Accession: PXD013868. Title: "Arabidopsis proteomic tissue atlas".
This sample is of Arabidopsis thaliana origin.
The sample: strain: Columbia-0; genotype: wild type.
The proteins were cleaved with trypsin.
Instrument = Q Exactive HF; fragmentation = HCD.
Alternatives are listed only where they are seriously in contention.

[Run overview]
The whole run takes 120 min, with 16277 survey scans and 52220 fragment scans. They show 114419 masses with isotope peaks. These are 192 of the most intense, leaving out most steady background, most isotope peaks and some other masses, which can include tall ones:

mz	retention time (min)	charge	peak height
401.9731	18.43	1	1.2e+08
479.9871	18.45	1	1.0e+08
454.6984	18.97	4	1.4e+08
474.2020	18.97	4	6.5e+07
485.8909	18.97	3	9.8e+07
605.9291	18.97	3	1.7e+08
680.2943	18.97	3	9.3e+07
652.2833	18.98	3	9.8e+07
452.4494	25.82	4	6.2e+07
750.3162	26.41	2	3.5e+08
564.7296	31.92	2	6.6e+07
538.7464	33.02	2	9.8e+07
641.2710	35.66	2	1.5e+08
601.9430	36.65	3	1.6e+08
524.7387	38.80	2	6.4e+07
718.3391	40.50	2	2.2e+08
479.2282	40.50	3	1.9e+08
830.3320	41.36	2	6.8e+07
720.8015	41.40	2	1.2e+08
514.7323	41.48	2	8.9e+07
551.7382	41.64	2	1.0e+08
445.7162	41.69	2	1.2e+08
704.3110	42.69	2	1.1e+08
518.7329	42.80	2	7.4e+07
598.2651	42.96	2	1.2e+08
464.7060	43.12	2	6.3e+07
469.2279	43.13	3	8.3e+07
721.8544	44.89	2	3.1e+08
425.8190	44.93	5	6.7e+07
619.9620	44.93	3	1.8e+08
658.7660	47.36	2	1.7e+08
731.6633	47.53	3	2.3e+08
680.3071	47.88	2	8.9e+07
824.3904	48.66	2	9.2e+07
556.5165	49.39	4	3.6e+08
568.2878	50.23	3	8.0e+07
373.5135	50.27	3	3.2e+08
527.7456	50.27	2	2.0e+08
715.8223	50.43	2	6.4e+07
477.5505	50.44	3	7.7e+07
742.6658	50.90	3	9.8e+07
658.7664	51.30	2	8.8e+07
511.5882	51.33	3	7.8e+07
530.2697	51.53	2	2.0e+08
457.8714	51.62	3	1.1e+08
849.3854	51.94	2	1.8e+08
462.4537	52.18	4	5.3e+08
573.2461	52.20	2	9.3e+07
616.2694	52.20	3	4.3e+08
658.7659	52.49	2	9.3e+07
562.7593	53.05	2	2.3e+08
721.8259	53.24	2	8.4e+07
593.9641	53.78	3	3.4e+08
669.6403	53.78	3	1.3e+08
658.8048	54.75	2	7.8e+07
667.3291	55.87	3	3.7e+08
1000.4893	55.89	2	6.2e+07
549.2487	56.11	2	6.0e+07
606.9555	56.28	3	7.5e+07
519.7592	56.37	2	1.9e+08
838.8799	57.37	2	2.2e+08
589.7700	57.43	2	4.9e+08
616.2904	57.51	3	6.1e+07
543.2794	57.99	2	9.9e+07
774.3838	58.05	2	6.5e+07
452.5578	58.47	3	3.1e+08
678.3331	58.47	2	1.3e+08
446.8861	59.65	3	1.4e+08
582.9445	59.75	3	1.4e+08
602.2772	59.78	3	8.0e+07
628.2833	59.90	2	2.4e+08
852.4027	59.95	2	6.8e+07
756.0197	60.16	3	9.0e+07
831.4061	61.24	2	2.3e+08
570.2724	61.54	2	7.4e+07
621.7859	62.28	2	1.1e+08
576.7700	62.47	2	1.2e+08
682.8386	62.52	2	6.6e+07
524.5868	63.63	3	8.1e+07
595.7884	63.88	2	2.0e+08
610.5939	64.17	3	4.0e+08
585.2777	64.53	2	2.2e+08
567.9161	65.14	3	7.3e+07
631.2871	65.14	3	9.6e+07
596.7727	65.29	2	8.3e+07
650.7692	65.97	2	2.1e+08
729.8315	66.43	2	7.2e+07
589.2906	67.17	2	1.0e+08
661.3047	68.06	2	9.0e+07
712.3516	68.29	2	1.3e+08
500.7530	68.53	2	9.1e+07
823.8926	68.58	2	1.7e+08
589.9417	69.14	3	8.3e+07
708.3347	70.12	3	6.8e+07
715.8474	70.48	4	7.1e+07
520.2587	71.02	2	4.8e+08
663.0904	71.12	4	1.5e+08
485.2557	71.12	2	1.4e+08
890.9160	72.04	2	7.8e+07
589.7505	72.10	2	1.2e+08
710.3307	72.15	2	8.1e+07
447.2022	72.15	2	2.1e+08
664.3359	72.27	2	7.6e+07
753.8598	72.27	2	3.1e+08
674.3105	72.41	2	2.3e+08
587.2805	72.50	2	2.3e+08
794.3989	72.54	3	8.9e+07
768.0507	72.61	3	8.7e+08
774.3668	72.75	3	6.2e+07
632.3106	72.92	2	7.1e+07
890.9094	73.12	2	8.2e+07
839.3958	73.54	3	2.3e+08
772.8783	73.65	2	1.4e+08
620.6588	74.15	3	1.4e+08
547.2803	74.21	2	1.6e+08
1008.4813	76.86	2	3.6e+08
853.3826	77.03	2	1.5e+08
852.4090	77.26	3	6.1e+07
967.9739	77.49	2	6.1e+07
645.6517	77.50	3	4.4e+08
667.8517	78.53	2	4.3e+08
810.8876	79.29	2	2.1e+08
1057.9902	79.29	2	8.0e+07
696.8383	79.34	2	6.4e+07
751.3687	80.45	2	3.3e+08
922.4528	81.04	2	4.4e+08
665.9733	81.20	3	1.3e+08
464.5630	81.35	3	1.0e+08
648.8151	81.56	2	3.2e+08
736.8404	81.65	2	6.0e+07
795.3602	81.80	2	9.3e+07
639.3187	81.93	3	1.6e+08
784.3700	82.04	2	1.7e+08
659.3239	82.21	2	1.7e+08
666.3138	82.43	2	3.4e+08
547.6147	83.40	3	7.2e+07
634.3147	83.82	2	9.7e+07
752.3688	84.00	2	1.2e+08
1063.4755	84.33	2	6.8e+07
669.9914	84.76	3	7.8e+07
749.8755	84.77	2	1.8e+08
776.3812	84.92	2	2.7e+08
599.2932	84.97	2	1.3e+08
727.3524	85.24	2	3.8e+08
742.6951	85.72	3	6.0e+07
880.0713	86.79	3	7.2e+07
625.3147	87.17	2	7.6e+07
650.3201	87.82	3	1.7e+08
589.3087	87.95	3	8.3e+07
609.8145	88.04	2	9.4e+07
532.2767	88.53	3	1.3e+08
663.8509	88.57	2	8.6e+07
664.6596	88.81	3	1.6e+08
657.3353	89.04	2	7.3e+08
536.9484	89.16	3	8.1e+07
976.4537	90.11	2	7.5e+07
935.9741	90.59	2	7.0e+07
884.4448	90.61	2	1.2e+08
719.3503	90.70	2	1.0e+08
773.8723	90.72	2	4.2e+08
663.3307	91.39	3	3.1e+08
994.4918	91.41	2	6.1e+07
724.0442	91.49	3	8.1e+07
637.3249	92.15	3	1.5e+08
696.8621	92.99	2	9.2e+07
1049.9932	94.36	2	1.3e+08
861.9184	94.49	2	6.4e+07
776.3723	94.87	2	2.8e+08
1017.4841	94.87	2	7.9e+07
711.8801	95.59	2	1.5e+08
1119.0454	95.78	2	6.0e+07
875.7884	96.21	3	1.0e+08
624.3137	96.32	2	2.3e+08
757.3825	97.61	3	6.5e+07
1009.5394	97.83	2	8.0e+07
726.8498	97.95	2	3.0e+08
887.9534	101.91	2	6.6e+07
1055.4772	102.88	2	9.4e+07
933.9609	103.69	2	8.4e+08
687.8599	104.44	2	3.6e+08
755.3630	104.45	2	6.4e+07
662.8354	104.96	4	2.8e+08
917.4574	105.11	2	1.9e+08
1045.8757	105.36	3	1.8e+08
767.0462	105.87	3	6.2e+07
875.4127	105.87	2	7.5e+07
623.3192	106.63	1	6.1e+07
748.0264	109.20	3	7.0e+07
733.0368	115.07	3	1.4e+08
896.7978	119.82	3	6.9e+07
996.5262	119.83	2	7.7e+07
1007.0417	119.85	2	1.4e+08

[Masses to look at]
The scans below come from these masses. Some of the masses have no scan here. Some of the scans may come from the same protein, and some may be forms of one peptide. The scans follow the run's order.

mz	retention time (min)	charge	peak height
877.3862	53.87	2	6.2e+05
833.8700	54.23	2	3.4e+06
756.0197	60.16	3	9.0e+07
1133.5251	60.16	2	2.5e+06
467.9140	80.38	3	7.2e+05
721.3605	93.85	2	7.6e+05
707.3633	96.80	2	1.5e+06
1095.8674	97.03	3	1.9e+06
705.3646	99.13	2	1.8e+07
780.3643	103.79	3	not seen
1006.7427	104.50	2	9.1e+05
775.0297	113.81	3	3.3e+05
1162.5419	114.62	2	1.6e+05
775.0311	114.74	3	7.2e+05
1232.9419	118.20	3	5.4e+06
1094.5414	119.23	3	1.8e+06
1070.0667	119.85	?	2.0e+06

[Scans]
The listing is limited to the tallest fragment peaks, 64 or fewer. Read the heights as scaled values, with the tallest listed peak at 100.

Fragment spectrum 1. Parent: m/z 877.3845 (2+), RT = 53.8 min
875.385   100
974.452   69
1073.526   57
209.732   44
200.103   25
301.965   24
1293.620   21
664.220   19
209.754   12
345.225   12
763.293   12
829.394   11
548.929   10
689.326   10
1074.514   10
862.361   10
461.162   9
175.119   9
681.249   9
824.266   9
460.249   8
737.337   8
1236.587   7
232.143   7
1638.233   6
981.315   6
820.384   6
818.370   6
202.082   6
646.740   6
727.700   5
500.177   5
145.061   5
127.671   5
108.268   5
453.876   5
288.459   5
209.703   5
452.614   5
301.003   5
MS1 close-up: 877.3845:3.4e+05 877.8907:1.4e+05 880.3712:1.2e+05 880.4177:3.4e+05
Assignment: SGNSDGYVVGENDDLGR - high
From: Pheophytinase, chloroplastic (PPH, Q9FFZ1)
What each peak is: 145.061 = b2+, 175.119 = y1+, 202.082 = internal-NS, 232.143 = y2+, 345.225 = y3+, 460.249 = y4+, 461.162 = b5+, 500.177 = b6-H2O+, 664.220 = b7-NH3+, 681.249 = b7+, 689.326 = y6+, 763.293 = b8-NH3+, 818.370 = y7+, 862.361 = b9-NH3+, 875.385 = y8+, 974.452 = y9+, 1073.526 = y10+, 1236.587 = y11+, 1293.620 = y12+

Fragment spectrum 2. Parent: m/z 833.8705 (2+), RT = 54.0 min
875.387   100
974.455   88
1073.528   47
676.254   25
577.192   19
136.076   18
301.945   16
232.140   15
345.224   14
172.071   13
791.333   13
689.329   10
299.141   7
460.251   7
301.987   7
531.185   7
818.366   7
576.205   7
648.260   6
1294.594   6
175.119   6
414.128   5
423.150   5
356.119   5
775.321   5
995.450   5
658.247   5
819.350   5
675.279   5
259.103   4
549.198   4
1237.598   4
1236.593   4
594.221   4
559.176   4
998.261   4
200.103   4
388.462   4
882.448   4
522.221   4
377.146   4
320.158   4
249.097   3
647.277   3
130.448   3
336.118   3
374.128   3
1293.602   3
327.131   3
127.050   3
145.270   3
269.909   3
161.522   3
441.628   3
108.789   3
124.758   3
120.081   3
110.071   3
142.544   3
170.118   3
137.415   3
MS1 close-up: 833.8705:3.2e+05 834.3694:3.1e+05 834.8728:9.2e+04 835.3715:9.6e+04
Against scan 1, this peptide measures about 87.03 Da lighter. The peaks in common include scan 1's y4+, y6+, y7+, y8+, y9+, y10+, y11+ and y12+. Shifted by that mass: scan 1's b5+ to 374.128 (b4+ here), b7+ to 594.221 (b6+ here).
Assignment: GNSDGYVVGENDDLGR - high
From: Pheophytinase, chloroplastic (PPH, Q9FFZ1)
What each peak is: 136.076 = imm. Y, 172.071 = b2+, 175.119 = y1+, 232.140 = y2+, 259.103 = b3+, 320.158 = internal-GYV, 336.118 = internal-DGY, 345.224 = y3+, 356.119 = b4-H2O+, 374.128 = b4+, 414.128 = b5-NH3+, 423.150 = internal-SDGY, 460.251 = y4+, 576.205 = b6-H2O+, 577.192 = b6-NH3+, 594.221 = b6+, 675.279 = b7-H2O+, 676.254 = b7-NH3+, 689.329 = y6+, 775.321 = b8-NH3+, 818.366 = y7+, 875.387 = y8+, 974.455 = y9+, 1073.528 = y10+, 1236.593 = y11+, 1237.598 = y11+ iso1, 1293.602 = y12+

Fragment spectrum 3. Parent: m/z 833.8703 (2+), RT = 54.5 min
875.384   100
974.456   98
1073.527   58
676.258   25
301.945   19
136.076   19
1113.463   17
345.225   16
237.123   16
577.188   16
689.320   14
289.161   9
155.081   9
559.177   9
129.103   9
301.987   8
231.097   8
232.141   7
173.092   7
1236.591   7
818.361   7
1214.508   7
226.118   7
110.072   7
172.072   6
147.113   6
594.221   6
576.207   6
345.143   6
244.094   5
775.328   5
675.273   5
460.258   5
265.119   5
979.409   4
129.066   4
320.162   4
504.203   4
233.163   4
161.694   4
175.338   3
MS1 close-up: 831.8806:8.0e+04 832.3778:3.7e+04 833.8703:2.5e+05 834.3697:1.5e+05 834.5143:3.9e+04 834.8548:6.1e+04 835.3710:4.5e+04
The same precursor as scan 2. Shared peaks include that scan's y3+, y4+, y6+, y7+, y8+, y9+, y10+ and y11+.
Assignment: GNSDGYVVGENDDLGR - high
From: Pheophytinase, chloroplastic (PPH, Q9FFZ1)
What each peak is: 136.076 = imm. Y, 172.072 = b2+, 232.141 = y2+, 244.094 = internal-EN, 320.162 = internal-GYV, 345.225 = y3+, 460.258 = y4+, 576.207 = b6-H2O+, 577.188 = b6-NH3+, 594.221 = b6+, 675.273 = b7-H2O+, 676.258 = b7-NH3+, 689.320 = y6+, 775.328 = b8-NH3+, 818.361 = y7+, 875.384 = y8+, 974.456 = y9+, 1073.527 = y10+, 1236.591 = y11+

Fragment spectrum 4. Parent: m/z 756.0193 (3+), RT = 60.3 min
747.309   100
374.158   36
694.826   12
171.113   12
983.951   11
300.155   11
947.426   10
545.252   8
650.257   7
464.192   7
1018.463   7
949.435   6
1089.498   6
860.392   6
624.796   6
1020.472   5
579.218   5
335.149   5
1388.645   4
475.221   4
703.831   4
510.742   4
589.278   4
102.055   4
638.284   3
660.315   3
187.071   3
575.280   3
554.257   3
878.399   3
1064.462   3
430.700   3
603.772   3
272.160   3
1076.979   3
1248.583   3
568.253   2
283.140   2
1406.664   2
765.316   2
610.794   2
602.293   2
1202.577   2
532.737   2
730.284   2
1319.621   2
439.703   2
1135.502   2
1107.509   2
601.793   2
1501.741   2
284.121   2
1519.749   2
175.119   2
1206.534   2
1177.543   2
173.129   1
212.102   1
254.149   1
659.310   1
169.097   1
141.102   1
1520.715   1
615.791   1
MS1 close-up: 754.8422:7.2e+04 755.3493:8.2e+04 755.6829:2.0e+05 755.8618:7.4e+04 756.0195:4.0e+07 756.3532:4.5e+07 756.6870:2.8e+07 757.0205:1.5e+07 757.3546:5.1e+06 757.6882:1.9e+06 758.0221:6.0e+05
Assignment: IGEPGQTHEDLAASLPADEC(cam)R - high
From: Actin-depolymerizing factor 3 (ADF3, Q9ZSK4)
What each peak is: 102.055 = imm. E, 141.102 = internal-PA-CO, 169.097 = internal-PA, 171.113 = b2+, 175.119 = y1+, 187.071 = internal-GE, 272.160 = a3+, 283.140 = internal-PGQ, 300.155 = b3+, 335.149 = y2+, 374.158 = y6++, 430.700 = y7++, 464.192 = y3+, 475.221 = b9++, 532.737 = b10++, 545.252 = y10++, 579.218 = y4+, 589.278 = b11++, 601.793 = y11++, 602.293 = y11++ iso1, 615.791 = b12-H2O++, 624.796 = b12++, 650.257 = y5+, 659.310 = y12++, 660.315 = b13++, 694.826 = b14-H2O++, 703.831 = b14++, 730.284 = y6-NH3+, 747.309 = y6+, 860.392 = y7+, 947.426 = y8+, 949.435 = b9+, 983.951 = y18++, 1018.463 = y9+, 1064.462 = b10+, 1076.979 = y20++, 1089.498 = y10+, 1177.543 = b11+, 1202.577 = y11+, 1248.583 = b12+, 1319.621 = b13+, 1388.645 = b14-H2O+, 1406.664 = b14+, 1519.749 = b15+

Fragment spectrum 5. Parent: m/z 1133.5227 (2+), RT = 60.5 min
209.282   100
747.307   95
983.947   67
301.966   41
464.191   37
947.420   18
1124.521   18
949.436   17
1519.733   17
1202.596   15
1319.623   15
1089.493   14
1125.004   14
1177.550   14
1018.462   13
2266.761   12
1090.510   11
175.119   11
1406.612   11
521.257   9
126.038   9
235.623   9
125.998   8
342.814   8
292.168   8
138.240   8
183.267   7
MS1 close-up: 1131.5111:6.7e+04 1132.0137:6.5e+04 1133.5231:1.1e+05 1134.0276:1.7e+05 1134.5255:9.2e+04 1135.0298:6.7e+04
Same neutral mass as scan 4, at another charge and at about the same time. Recurring here: that scan's b15+, y1+, y3+, y6+, y8+, y9+, y10+ and y18++.
Assignment: IGEPGQTHEDLAASLPADEC(cam)R - fairly high
From: Actin-depolymerizing factor 3 (ADF3, Q9ZSK4)
What each peak is: 175.119 = y1+, 464.191 = y3+, 747.307 = y6+, 947.420 = y8+, 949.436 = b9+, 983.947 = y18++, 1018.462 = y9+, 1089.493 = y10+, 1124.521 = prec-H2O++, 1125.004 = prec-NH3++, 1177.550 = b11+, 1319.623 = b13+, 1519.733 = b15+

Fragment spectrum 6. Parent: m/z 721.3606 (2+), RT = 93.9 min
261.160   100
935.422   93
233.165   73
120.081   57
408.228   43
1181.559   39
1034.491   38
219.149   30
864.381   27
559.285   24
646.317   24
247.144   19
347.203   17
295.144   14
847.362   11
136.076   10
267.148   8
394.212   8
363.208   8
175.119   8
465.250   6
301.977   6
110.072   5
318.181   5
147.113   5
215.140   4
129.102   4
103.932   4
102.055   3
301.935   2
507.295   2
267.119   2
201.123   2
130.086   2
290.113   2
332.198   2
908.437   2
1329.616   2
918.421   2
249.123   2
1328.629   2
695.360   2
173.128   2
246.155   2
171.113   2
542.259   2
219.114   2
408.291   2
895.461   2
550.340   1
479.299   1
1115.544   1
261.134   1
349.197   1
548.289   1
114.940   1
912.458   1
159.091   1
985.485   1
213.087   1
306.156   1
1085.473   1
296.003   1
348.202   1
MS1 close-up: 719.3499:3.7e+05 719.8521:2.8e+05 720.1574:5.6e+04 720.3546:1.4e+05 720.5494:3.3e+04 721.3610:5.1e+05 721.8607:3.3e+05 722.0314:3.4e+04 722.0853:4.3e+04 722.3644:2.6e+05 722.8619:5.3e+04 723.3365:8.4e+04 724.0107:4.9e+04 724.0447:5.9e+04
Assignment: IFFVAW(diox)SPDTAR - fairly high
From: Actin-depolymerizing factor 3 (ADF3, Q9ZSK4)
What each peak is: 120.081 = imm. F, 159.091 = imm. W, 171.113 = internal-VA, 175.119 = y1+, 213.087 = internal-PD, 219.149 = internal-FV-CO, 233.165 = a2+, 246.155 = y2+, 247.144 = internal-FV, 261.160 = b2+, 267.148 = internal-FF-CO, 290.113 = internal-AW(diox), 295.144 = internal-FF, 318.181 = internal-FVA, 347.203 = y3+, 394.212 = internal-FFV, 408.228 = b3+, 465.250 = internal-FFVA, 479.299 = a4+, 507.295 = b4+, 542.259 = y5-NH3+, 559.285 = y5+, 646.317 = y6+, 847.362 = y7-NH3+, 864.381 = y7+, 935.422 = y8+, 1034.491 = y9+, 1181.559 = y10+, 1328.629 = y11+

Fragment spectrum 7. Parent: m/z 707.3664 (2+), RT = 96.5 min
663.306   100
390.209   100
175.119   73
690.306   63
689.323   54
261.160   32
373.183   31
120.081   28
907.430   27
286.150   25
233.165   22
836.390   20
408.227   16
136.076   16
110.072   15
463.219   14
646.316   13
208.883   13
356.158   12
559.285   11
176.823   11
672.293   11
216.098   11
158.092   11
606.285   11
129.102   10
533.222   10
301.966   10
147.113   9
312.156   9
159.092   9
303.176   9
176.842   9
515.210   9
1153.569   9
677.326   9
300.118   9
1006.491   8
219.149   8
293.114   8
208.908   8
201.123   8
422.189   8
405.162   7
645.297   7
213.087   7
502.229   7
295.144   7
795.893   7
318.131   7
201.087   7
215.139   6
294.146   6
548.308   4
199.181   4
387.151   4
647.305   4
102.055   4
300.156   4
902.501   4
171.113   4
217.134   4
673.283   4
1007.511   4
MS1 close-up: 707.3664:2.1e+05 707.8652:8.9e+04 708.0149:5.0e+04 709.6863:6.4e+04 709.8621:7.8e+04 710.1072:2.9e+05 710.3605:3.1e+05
Relative to scan 6, this peptide measures about 27.99 Da lighter. The peaks in common include scan 6's b2+, b3+, y1+, y5+ and y6+. Moved by the same mass: that scan's y7+ to 836.390, y8+ to 907.430, y9+ to 1006.491, y10+ to 1153.569.
Assignment: IFFVAW(kyn)SPDTAR - fairly high
From: Actin-depolymerizing factor 3 (ADF3, Q9ZSK4)
What each peak is: 120.081 = imm. F, 158.092 = y1-NH3+, 159.092 = imm. W, 175.119 = y1+, 233.165 = a2+, 261.160 = b2+, 300.118 = internal-SPD, 408.227 = b3+, 559.285 = y5+, 646.316 = y6+, 836.390 = y7+, 907.430 = y8+, 1006.491 = y9+, 1153.569 = y10+

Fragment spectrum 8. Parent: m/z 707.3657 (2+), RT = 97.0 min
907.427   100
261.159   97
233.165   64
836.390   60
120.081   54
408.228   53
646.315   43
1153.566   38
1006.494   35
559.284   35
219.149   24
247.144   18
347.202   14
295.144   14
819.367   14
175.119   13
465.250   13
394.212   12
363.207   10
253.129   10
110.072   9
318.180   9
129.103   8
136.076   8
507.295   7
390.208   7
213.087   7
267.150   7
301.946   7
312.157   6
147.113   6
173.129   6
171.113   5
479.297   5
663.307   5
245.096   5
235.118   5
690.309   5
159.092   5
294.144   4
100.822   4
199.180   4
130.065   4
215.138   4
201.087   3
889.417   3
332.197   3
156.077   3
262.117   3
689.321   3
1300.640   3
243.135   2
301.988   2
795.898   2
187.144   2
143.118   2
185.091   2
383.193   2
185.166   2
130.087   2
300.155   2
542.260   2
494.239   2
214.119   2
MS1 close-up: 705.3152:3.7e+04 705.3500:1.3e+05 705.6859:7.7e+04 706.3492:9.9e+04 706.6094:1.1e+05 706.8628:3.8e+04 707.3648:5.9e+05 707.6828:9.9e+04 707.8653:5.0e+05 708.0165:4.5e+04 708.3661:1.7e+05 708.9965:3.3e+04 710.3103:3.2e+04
Same precursor as scan 7. Shared peaks include scan 7's b3+, y1+, y5+, y6+, y7+, y8+, y9+ and y10+.
Assignment: IFFVAW(kyn)SPDTAR - fairly high
From: Actin-depolymerizing factor 3 (ADF3, Q9ZSK4)
What each peak is: 120.081 = imm. F, 143.118 = internal-VA-CO, 159.092 = imm. W, 171.113 = internal-VA, 175.119 = y1+, 185.091 = internal-SP, 213.087 = internal-PD, 219.149 = internal-FV-CO, 233.165 = a2+, 247.144 = internal-FV, 261.159 = b2+, 262.117 = internal-AW(kyn), 267.150 = internal-FF-CO, 295.144 = internal-FF, 318.180 = internal-FVA, 347.202 = y3+, 394.212 = internal-FFV, 408.228 = b3+, 465.250 = internal-FFVA, 507.295 = b4+, 542.260 = y5-NH3+, 559.284 = y5+, 646.315 = y6+, 819.367 = y7-NH3+, 836.390 = y7+, 889.417 = y8-H2O+, 907.427 = y8+, 1006.494 = y9+, 1153.566 = y10+, 1300.640 = y11+

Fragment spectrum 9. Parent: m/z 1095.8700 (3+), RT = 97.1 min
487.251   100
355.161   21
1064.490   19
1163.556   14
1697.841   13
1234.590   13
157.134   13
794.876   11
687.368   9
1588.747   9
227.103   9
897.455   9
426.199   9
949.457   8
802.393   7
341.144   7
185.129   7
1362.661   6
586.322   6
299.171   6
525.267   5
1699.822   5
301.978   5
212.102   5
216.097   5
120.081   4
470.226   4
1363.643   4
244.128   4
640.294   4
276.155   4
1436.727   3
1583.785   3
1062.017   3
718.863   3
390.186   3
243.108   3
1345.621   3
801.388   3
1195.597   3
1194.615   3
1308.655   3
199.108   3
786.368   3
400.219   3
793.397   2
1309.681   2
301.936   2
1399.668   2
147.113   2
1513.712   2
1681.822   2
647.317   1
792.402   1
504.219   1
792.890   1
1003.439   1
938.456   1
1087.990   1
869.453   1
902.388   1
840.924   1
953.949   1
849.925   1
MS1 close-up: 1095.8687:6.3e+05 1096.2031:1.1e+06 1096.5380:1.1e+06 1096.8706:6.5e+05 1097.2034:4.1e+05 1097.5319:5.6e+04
Assignment: AINTGW(kyn)LHPSINQFNPEQAVDFDTVPNEK - fairly high
From: 3-oxoacyl-[acyl-carrier-protein] synthase I, chloroplastic (KAS1, P52410)
What each peak is: 120.081 = imm. F, 147.113 = y1+, 157.134 = a2+, 185.129 = b2+, 199.108 = internal-PE-CO, 212.102 = internal-NP, 216.097 = internal-NT, 227.103 = internal-PE, 243.108 = internal-NQ, 244.128 = y4++, 276.155 = y2+, 299.171 = b3+, 341.144 = internal-NPE, 355.161 = internal-PEQ, 400.219 = b4+, 426.199 = internal-PEQA, 470.226 = y4-NH3+, 487.251 = y4+, 504.219 = internal-NQFN, 525.267 = internal-PEQAV, 586.322 = y5+, 640.294 = internal-PEQAVD, 647.317 = b6+, 687.368 = y6+, 718.863 = b13++, 786.368 = y14-NH3++, 792.402 = b14++, 794.876 = y14++, 802.393 = y7+, 897.455 = b8+, 949.457 = y8+, 953.949 = b17-NH3++, 1062.017 = b19++, 1064.490 = y9+, 1163.556 = y10+, 1194.615 = b11+, 1234.590 = y11+, 1308.655 = b12+, 1345.621 = y12-NH3+, 1362.661 = y12+, 1436.727 = b13+, 1583.785 = b14+, 1588.747 = y14+, 1697.841 = b15+

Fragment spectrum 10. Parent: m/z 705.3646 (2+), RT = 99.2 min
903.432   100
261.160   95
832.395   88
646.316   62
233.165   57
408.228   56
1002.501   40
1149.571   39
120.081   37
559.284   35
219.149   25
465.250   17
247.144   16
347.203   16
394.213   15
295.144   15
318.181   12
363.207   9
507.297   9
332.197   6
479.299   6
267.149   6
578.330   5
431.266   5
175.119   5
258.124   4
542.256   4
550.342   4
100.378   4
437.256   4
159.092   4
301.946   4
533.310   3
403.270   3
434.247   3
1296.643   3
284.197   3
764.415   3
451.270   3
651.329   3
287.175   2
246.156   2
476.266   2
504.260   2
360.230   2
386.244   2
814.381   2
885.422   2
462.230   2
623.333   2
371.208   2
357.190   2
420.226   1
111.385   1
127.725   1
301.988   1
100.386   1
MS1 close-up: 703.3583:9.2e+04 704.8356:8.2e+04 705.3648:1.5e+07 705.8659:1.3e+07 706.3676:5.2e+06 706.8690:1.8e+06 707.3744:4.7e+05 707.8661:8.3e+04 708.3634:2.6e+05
Relative to scan 8, the neutral mass is about 4.00 Da lighter. The peaks in common include that scan's b2+, b3+, b4+, y1+, y3+, y5+ and y6+. Moved by the same mass: scan 8's y7+ to 832.395, y8+ to 903.432, y9+ to 1002.501, y10+ to 1149.571, y11+ to 1296.643.
Assignment: IFFVAWSPDTAR - high
From: Actin-depolymerizing factor 3 (ADF3, Q9ZSK4)
What each peak is: 120.081 = imm. F, 159.092 = imm. W, 175.119 = y1+, 219.149 = internal-FV-CO, 233.165 = a2+, 246.156 = y2+, 247.144 = internal-FV, 258.124 = internal-AW, 261.160 = b2+, 267.149 = internal-FF-CO, 295.144 = internal-FF, 318.181 = internal-FVA, 347.203 = y3+, 357.190 = internal-VAW, 394.213 = internal-FFV, 408.228 = b3+, 462.230 = y4+, 465.250 = internal-FFVA, 479.299 = a4+, 504.260 = internal-FVAW, 507.297 = b4+, 542.256 = y5-NH3+, 550.342 = a5+, 559.284 = y5+, 578.330 = b5+, 646.316 = y6+, 764.415 = b6+, 814.381 = y7-H2O+, 832.395 = y7+, 885.422 = y8-H2O+, 903.432 = y8+, 1002.501 = y9+, 1149.571 = y10+, 1296.643 = y11+

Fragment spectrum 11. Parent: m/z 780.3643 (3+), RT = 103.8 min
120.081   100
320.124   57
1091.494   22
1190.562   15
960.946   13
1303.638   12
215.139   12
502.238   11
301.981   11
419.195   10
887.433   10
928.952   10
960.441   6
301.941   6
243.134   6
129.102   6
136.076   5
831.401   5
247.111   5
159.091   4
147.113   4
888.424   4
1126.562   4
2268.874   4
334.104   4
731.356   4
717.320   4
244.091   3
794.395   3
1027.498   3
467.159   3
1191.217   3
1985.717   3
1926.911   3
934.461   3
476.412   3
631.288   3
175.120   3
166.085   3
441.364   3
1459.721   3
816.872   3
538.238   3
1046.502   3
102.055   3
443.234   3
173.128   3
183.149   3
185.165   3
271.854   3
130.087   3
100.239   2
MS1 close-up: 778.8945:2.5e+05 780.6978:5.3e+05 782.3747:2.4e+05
Assignment: DGFVM(ox)GEGAGVLVMESLEHAM(ox)K - high
From: 3-oxoacyl-[acyl-carrier-protein] synthase I, chloroplastic (KAS1, P52410)
What each peak is: 102.055 = imm. E, 120.081 = imm. F, 129.102 = y1-H2O+, 130.087 = y1-NH3+, 147.113 = y1+, 215.139 = internal-LE-CO, 243.134 = internal-LE, 244.091 = internal-GEG, 247.111 = internal-VM(ox), 320.124 = b3+, 334.104 = internal-M(ox)GE, 419.195 = b4+, 502.238 = y4+, 631.288 = y5+, 794.395 = y15++, 831.401 = y7+, 887.433 = y17++, 928.952 = y18-CH4SO++, 960.441 = y8+, 960.946 = y18++, 1091.494 = y9+, 1126.562 = y10-CH4SO+, 1190.562 = y10+, 1303.638 = y11+, 1459.721 = y13+

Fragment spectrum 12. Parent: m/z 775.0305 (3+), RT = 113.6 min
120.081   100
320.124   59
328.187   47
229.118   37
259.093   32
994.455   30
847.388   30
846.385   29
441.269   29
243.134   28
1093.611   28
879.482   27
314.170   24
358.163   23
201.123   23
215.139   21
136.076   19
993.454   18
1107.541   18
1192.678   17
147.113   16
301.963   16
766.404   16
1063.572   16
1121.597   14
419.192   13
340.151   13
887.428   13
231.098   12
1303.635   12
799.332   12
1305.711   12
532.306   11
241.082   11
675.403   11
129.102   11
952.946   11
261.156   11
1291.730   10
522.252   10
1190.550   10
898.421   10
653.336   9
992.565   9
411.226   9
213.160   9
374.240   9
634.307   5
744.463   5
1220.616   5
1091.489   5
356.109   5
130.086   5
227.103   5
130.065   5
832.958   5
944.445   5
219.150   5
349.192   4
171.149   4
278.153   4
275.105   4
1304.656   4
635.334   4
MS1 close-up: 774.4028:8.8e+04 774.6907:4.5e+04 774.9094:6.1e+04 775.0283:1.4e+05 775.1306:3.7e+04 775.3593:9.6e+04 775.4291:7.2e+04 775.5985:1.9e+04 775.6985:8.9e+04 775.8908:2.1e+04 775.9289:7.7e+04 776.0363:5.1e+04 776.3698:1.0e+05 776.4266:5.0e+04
Compared with scan 11, this peptide measures about 16.00 Da lighter. Shared peaks include that scan's b3+, b4+, y1+, y9+, y10+, y11+ and y17++. Shifted by that mass, divided by the ion's charge: scan 11's y8+ to 944.445, y18++ to 952.946.
Assignment: DGFVMGEGAGVLVM(ox)ESLEHAMK - fairly high
From: 3-oxoacyl-[acyl-carrier-protein] synthase I, chloroplastic (KAS1, P52410)
What each peak is: 120.081 = imm. F, 129.102 = y1-H2O+, 130.086 = y1-NH3+, 147.113 = y1+, 278.153 = y2+, 320.124 = b3+, 349.192 = y3+, 419.192 = b4+, 887.428 = y17++, 944.445 = y8+, 952.946 = y18++, 1091.489 = y9+, 1190.550 = y10+, 1303.635 = y11+
Likely co-fragmented peptide: DIVLLFPDIDGDSK/2 at m/z 773.90, with 229.118 = b2+, 328.187 = b3+, 441.269 = b4+, 634.307 = y6+, 846.385 = y8+, 993.454 = y9+

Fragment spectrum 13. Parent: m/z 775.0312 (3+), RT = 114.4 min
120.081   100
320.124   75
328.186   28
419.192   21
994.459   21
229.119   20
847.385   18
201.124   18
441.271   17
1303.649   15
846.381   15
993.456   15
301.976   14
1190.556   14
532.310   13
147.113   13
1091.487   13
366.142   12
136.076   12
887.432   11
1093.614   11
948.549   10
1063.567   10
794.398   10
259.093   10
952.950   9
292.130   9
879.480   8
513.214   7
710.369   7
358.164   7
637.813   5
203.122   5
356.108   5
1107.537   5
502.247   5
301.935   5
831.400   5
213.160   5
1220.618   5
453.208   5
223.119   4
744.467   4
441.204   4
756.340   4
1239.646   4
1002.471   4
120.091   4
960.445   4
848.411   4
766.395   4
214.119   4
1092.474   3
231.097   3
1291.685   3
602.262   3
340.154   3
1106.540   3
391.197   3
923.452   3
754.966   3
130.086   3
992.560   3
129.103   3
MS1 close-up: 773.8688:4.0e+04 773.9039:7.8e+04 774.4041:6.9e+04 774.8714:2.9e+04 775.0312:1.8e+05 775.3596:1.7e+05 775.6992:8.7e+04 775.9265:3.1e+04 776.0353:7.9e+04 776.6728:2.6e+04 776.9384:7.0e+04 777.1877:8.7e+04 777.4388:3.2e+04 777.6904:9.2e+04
The same precursor as scan 12. A modification may sit on another residue here, which would move the fragments between the two sites. Shared peaks include scan 12's b3+, b4+, y1+, y9+, y10+, y11+, y17++ and y18++.
Assignment: DGFVMGEGAGVLVMESLEHAM(ox)K - high
From: 3-oxoacyl-[acyl-carrier-protein] synthase I, chloroplastic (KAS1, P52410)
What each peak is: 120.081 = imm. F, 129.103 = y1-H2O+, 130.086 = y1-NH3+, 147.113 = y1+, 201.124 = internal-SL, 213.160 = internal-VL, 292.130 = a3+, 320.124 = b3+, 391.197 = a4+, 419.192 = b4+, 502.247 = y4+, 794.398 = y15++, 831.400 = y7+, 887.432 = y17++, 952.950 = y18++, 960.445 = y8+, 1091.487 = y9+, 1190.556 = y10+, 1239.646 = y11-CH4SO+, 1303.649 = y11+
Likely co-fragmented peptide: DIVLLFPDIDGDSK/2 at m/z 773.90, with 229.119 = b2+, 328.186 = b3+, 441.271 = b4+, 846.381 = y8+, 993.456 = y9+, 1106.540 = y10+

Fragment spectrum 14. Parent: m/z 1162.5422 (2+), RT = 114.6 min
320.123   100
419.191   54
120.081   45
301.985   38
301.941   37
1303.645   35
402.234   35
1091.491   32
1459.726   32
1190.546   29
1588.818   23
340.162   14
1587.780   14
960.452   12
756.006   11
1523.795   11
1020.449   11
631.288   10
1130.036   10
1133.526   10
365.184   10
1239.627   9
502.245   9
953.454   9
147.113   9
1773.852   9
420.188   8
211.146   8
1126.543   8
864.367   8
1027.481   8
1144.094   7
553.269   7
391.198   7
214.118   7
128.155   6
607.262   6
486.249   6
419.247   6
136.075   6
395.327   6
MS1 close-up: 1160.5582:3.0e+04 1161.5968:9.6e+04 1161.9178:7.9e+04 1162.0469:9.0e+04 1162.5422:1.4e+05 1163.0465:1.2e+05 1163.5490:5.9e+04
Assignment: DGFVMGEGAGVLVMESLEHAM(ox)K picked at isotope +1 - high
From: 3-oxoacyl-[acyl-carrier-protein] synthase I, chloroplastic (KAS1, P52410)
What each peak is: 120.081 = imm. F, 147.113 = y1+, 320.123 = b3+, 365.184 = y3+, 391.198 = a4+, 419.191 = b4+, 502.245 = y4+, 607.262 = b6+, 631.288 = y5+, 864.367 = b9+, 960.452 = y8+, 1020.449 = b11+, 1027.481 = y9-CH4SO+, 1091.491 = y9+, 1130.036 = prec-CH4SO++, 1133.526 = b12+, 1190.546 = y10+, 1303.645 = y11+, 1459.726 = y13+, 1523.795 = y15-CH4SO+, 1587.780 = y15+, 1773.852 = y17+

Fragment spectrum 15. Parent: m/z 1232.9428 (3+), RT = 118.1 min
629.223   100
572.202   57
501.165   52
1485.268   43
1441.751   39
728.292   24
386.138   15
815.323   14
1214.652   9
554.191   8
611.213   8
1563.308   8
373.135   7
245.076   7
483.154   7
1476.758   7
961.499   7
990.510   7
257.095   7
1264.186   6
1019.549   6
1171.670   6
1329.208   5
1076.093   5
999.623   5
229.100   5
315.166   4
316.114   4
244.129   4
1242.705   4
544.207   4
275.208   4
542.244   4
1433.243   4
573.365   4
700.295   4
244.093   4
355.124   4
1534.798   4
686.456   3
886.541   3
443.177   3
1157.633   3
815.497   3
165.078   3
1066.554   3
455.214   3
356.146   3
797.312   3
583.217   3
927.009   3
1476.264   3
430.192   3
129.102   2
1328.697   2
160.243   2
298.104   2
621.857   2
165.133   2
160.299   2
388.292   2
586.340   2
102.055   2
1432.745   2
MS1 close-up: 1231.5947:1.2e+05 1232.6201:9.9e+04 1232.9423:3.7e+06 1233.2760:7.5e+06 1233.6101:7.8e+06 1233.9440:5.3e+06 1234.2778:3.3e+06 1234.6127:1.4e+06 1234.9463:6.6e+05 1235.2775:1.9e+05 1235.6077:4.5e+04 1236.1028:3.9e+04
Assignment: C(pyrocam)LEDAGVSPEEVNYINAHATSTLAGDLAEINAIKK - medium
From: 3-oxoacyl-[acyl-carrier-protein] synthase I, chloroplastic (KAS1, P52410), if the peptide is right
What each peak is: 102.055 = imm. E, 129.102 = y1-H2O+, 229.100 = a2+, 244.093 = internal-DAG, 244.129 = internal-GVS, 245.076 = internal-ED, 257.095 = b2+, 275.208 = y2+, 298.104 = internal-EDA-H2O, 315.166 = internal-AGVS, 316.114 = internal-EDA, 356.146 = internal-PEE, 373.135 = internal-EDAG, 386.138 = b3+, 388.292 = y3+, 443.177 = internal-SPEE, 455.214 = internal-PEEV, 483.154 = b4-H2O+, 501.165 = b4+, 544.207 = a5+, 554.191 = b5-H2O+, 572.202 = b5+, 586.340 = y11++, 611.213 = b6-H2O+, 621.857 = y12++, 629.223 = b6+, 686.456 = y6+, 700.295 = a7+, 728.292 = b7+, 797.312 = b8-H2O+, 815.323 = b8+, 815.497 = y7+, 886.541 = y8+, 927.009 = y18++, 999.623 = y9+, 1019.549 = y20++, 1076.093 = y21++, 1157.633 = y22++, 1171.670 = y11+, 1214.652 = y23++, 1242.705 = y12+, 1264.186 = y24++, 1328.697 = y25++, 1329.208 = y25++ iso1, 1432.745 = y27-H2O++, 1433.243 = y27-NH3++, 1441.751 = y27++, 1476.264 = y28-H2O++, 1476.758 = y28-NH3++, 1485.268 = y28++, 1534.798 = y29++, 1563.308 = y30++

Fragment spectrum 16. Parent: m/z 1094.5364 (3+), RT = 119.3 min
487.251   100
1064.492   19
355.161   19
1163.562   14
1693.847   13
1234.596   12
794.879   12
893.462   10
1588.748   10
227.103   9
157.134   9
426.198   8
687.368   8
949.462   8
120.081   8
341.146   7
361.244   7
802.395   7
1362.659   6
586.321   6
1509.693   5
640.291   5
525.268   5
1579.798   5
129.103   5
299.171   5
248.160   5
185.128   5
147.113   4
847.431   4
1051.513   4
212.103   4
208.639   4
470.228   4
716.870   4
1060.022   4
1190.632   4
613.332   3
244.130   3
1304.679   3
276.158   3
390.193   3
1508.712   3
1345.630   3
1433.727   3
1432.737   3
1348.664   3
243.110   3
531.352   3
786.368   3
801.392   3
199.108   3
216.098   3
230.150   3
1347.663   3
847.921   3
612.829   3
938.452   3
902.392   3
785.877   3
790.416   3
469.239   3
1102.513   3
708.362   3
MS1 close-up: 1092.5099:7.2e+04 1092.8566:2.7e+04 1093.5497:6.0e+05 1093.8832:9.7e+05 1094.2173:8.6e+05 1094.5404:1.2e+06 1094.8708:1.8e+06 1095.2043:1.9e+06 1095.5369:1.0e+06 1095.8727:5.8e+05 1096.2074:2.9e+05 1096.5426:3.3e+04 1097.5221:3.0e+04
Compared with scan 9, this peptide measures about 4.00 Da lighter. The peaks in common include scan 9's y7+, y8+, y9+, y10+, y11+, y12+, y14+ and y14++. Moved by the same mass, divided by the ion's charge: scan 9's b8+ to 893.462, b11+ to 1190.632, b12+ to 1304.679, b13+ to 1432.737, b13++ to 716.870.
Assignment: AINTGWLHPSINQFNPEQAVDFDTVPNEK - high
From: 3-oxoacyl-[acyl-carrier-protein] synthase I, chloroplastic (KAS1, P52410)
What each peak is: 120.081 = imm. F, 129.103 = y1-H2O+, 147.113 = y1+, 157.134 = a2+, 185.128 = b2+, 199.108 = internal-PE-CO, 212.103 = internal-NP, 216.098 = internal-NT, 227.103 = internal-PE, 243.110 = internal-NQ, 244.130 = y4++, 276.158 = y2+, 299.171 = b3+, 341.146 = internal-NPE, 355.161 = internal-PEQ, 426.198 = internal-PEQA, 469.239 = y4-H2O+, 470.228 = y4-NH3+, 487.251 = y4+, 525.268 = internal-PEQAV, 586.321 = y5+, 640.291 = internal-PEQAVD, 687.368 = y6+, 708.362 = b13-NH3++, 716.870 = b13++, 785.877 = y14-H2O++, 786.368 = y14-NH3++, 794.879 = y14++, 802.395 = y7+, 847.431 = b15++, 893.462 = b8+, 949.462 = y8+, 1051.513 = b19-NH3++, 1060.022 = b19++, 1064.492 = y9+, 1163.562 = y10+, 1190.632 = b11+, 1234.596 = y11+, 1304.679 = b12+, 1345.630 = y12-NH3+, 1362.659 = y12+, 1432.737 = b13+, 1579.798 = b14+, 1588.748 = y14+, 1693.847 = b15+

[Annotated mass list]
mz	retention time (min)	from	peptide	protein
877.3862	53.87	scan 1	SGNSDGYVVGENDDLGR	PPH
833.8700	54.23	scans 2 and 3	GNSDGYVVGENDDLGR	PPH
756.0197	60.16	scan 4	IGEPGQTHEDLAASLPADEC(cam)R	ADF3
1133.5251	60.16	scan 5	IGEPGQTHEDLAASLPADEC(cam)R	ADF3
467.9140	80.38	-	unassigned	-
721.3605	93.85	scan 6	IFFVAW(diox)SPDTAR	ADF3
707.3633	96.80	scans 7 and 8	IFFVAW(kyn)SPDTAR	ADF3
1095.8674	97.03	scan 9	AINTGW(kyn)LHPSINQFNPEQAVDFDTVPNEK	KAS1
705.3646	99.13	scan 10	IFFVAWSPDTAR	ADF3
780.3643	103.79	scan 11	DGFVM(ox)GEGAGVLVMESLEHAM(ox)K	KAS1
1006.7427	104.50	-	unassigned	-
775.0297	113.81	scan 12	DGFVMGEGAGVLVM(ox)ESLEHAMK	KAS1
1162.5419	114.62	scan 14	DGFVMGEGAGVLVMESLEHAM(ox)K picked at isotope +1	KAS1
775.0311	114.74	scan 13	DGFVMGEGAGVLVMESLEHAM(ox)K	KAS1
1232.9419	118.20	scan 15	C(pyrocam)LEDAGVSPEEVNYINAHATSTLAGDLAEINAIKK (uncertain)	KAS1, if the peptide is right
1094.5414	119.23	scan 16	AINTGWLHPSINQFNPEQAVDFDTVPNEK	KAS1
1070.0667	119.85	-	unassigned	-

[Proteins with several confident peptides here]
- Scans 1, 2 and 3: 2 peptides of Pheophytinase, chloroplastic (PPH, Q9FFZ1). These scans cover residues 47-63 of its 484 residues.
- Scans 4, 5, 6, 7, 8 and 10: 2 peptides of Actin-depolymerizing factor 3 (ADF3, Q9ZSK4). These scans cover residues 46-66 and 85-96 of its 139 residues.
- Scans 9, 11, 12, 13, 14 and 16: 2 peptides of 3-oxoacyl-[acyl-carrier-protein] synthase I, chloroplastic (KAS1, P52410). These scans cover residues 288-309 and 416-444 of its 473 residues. Scan 15 may belong here too.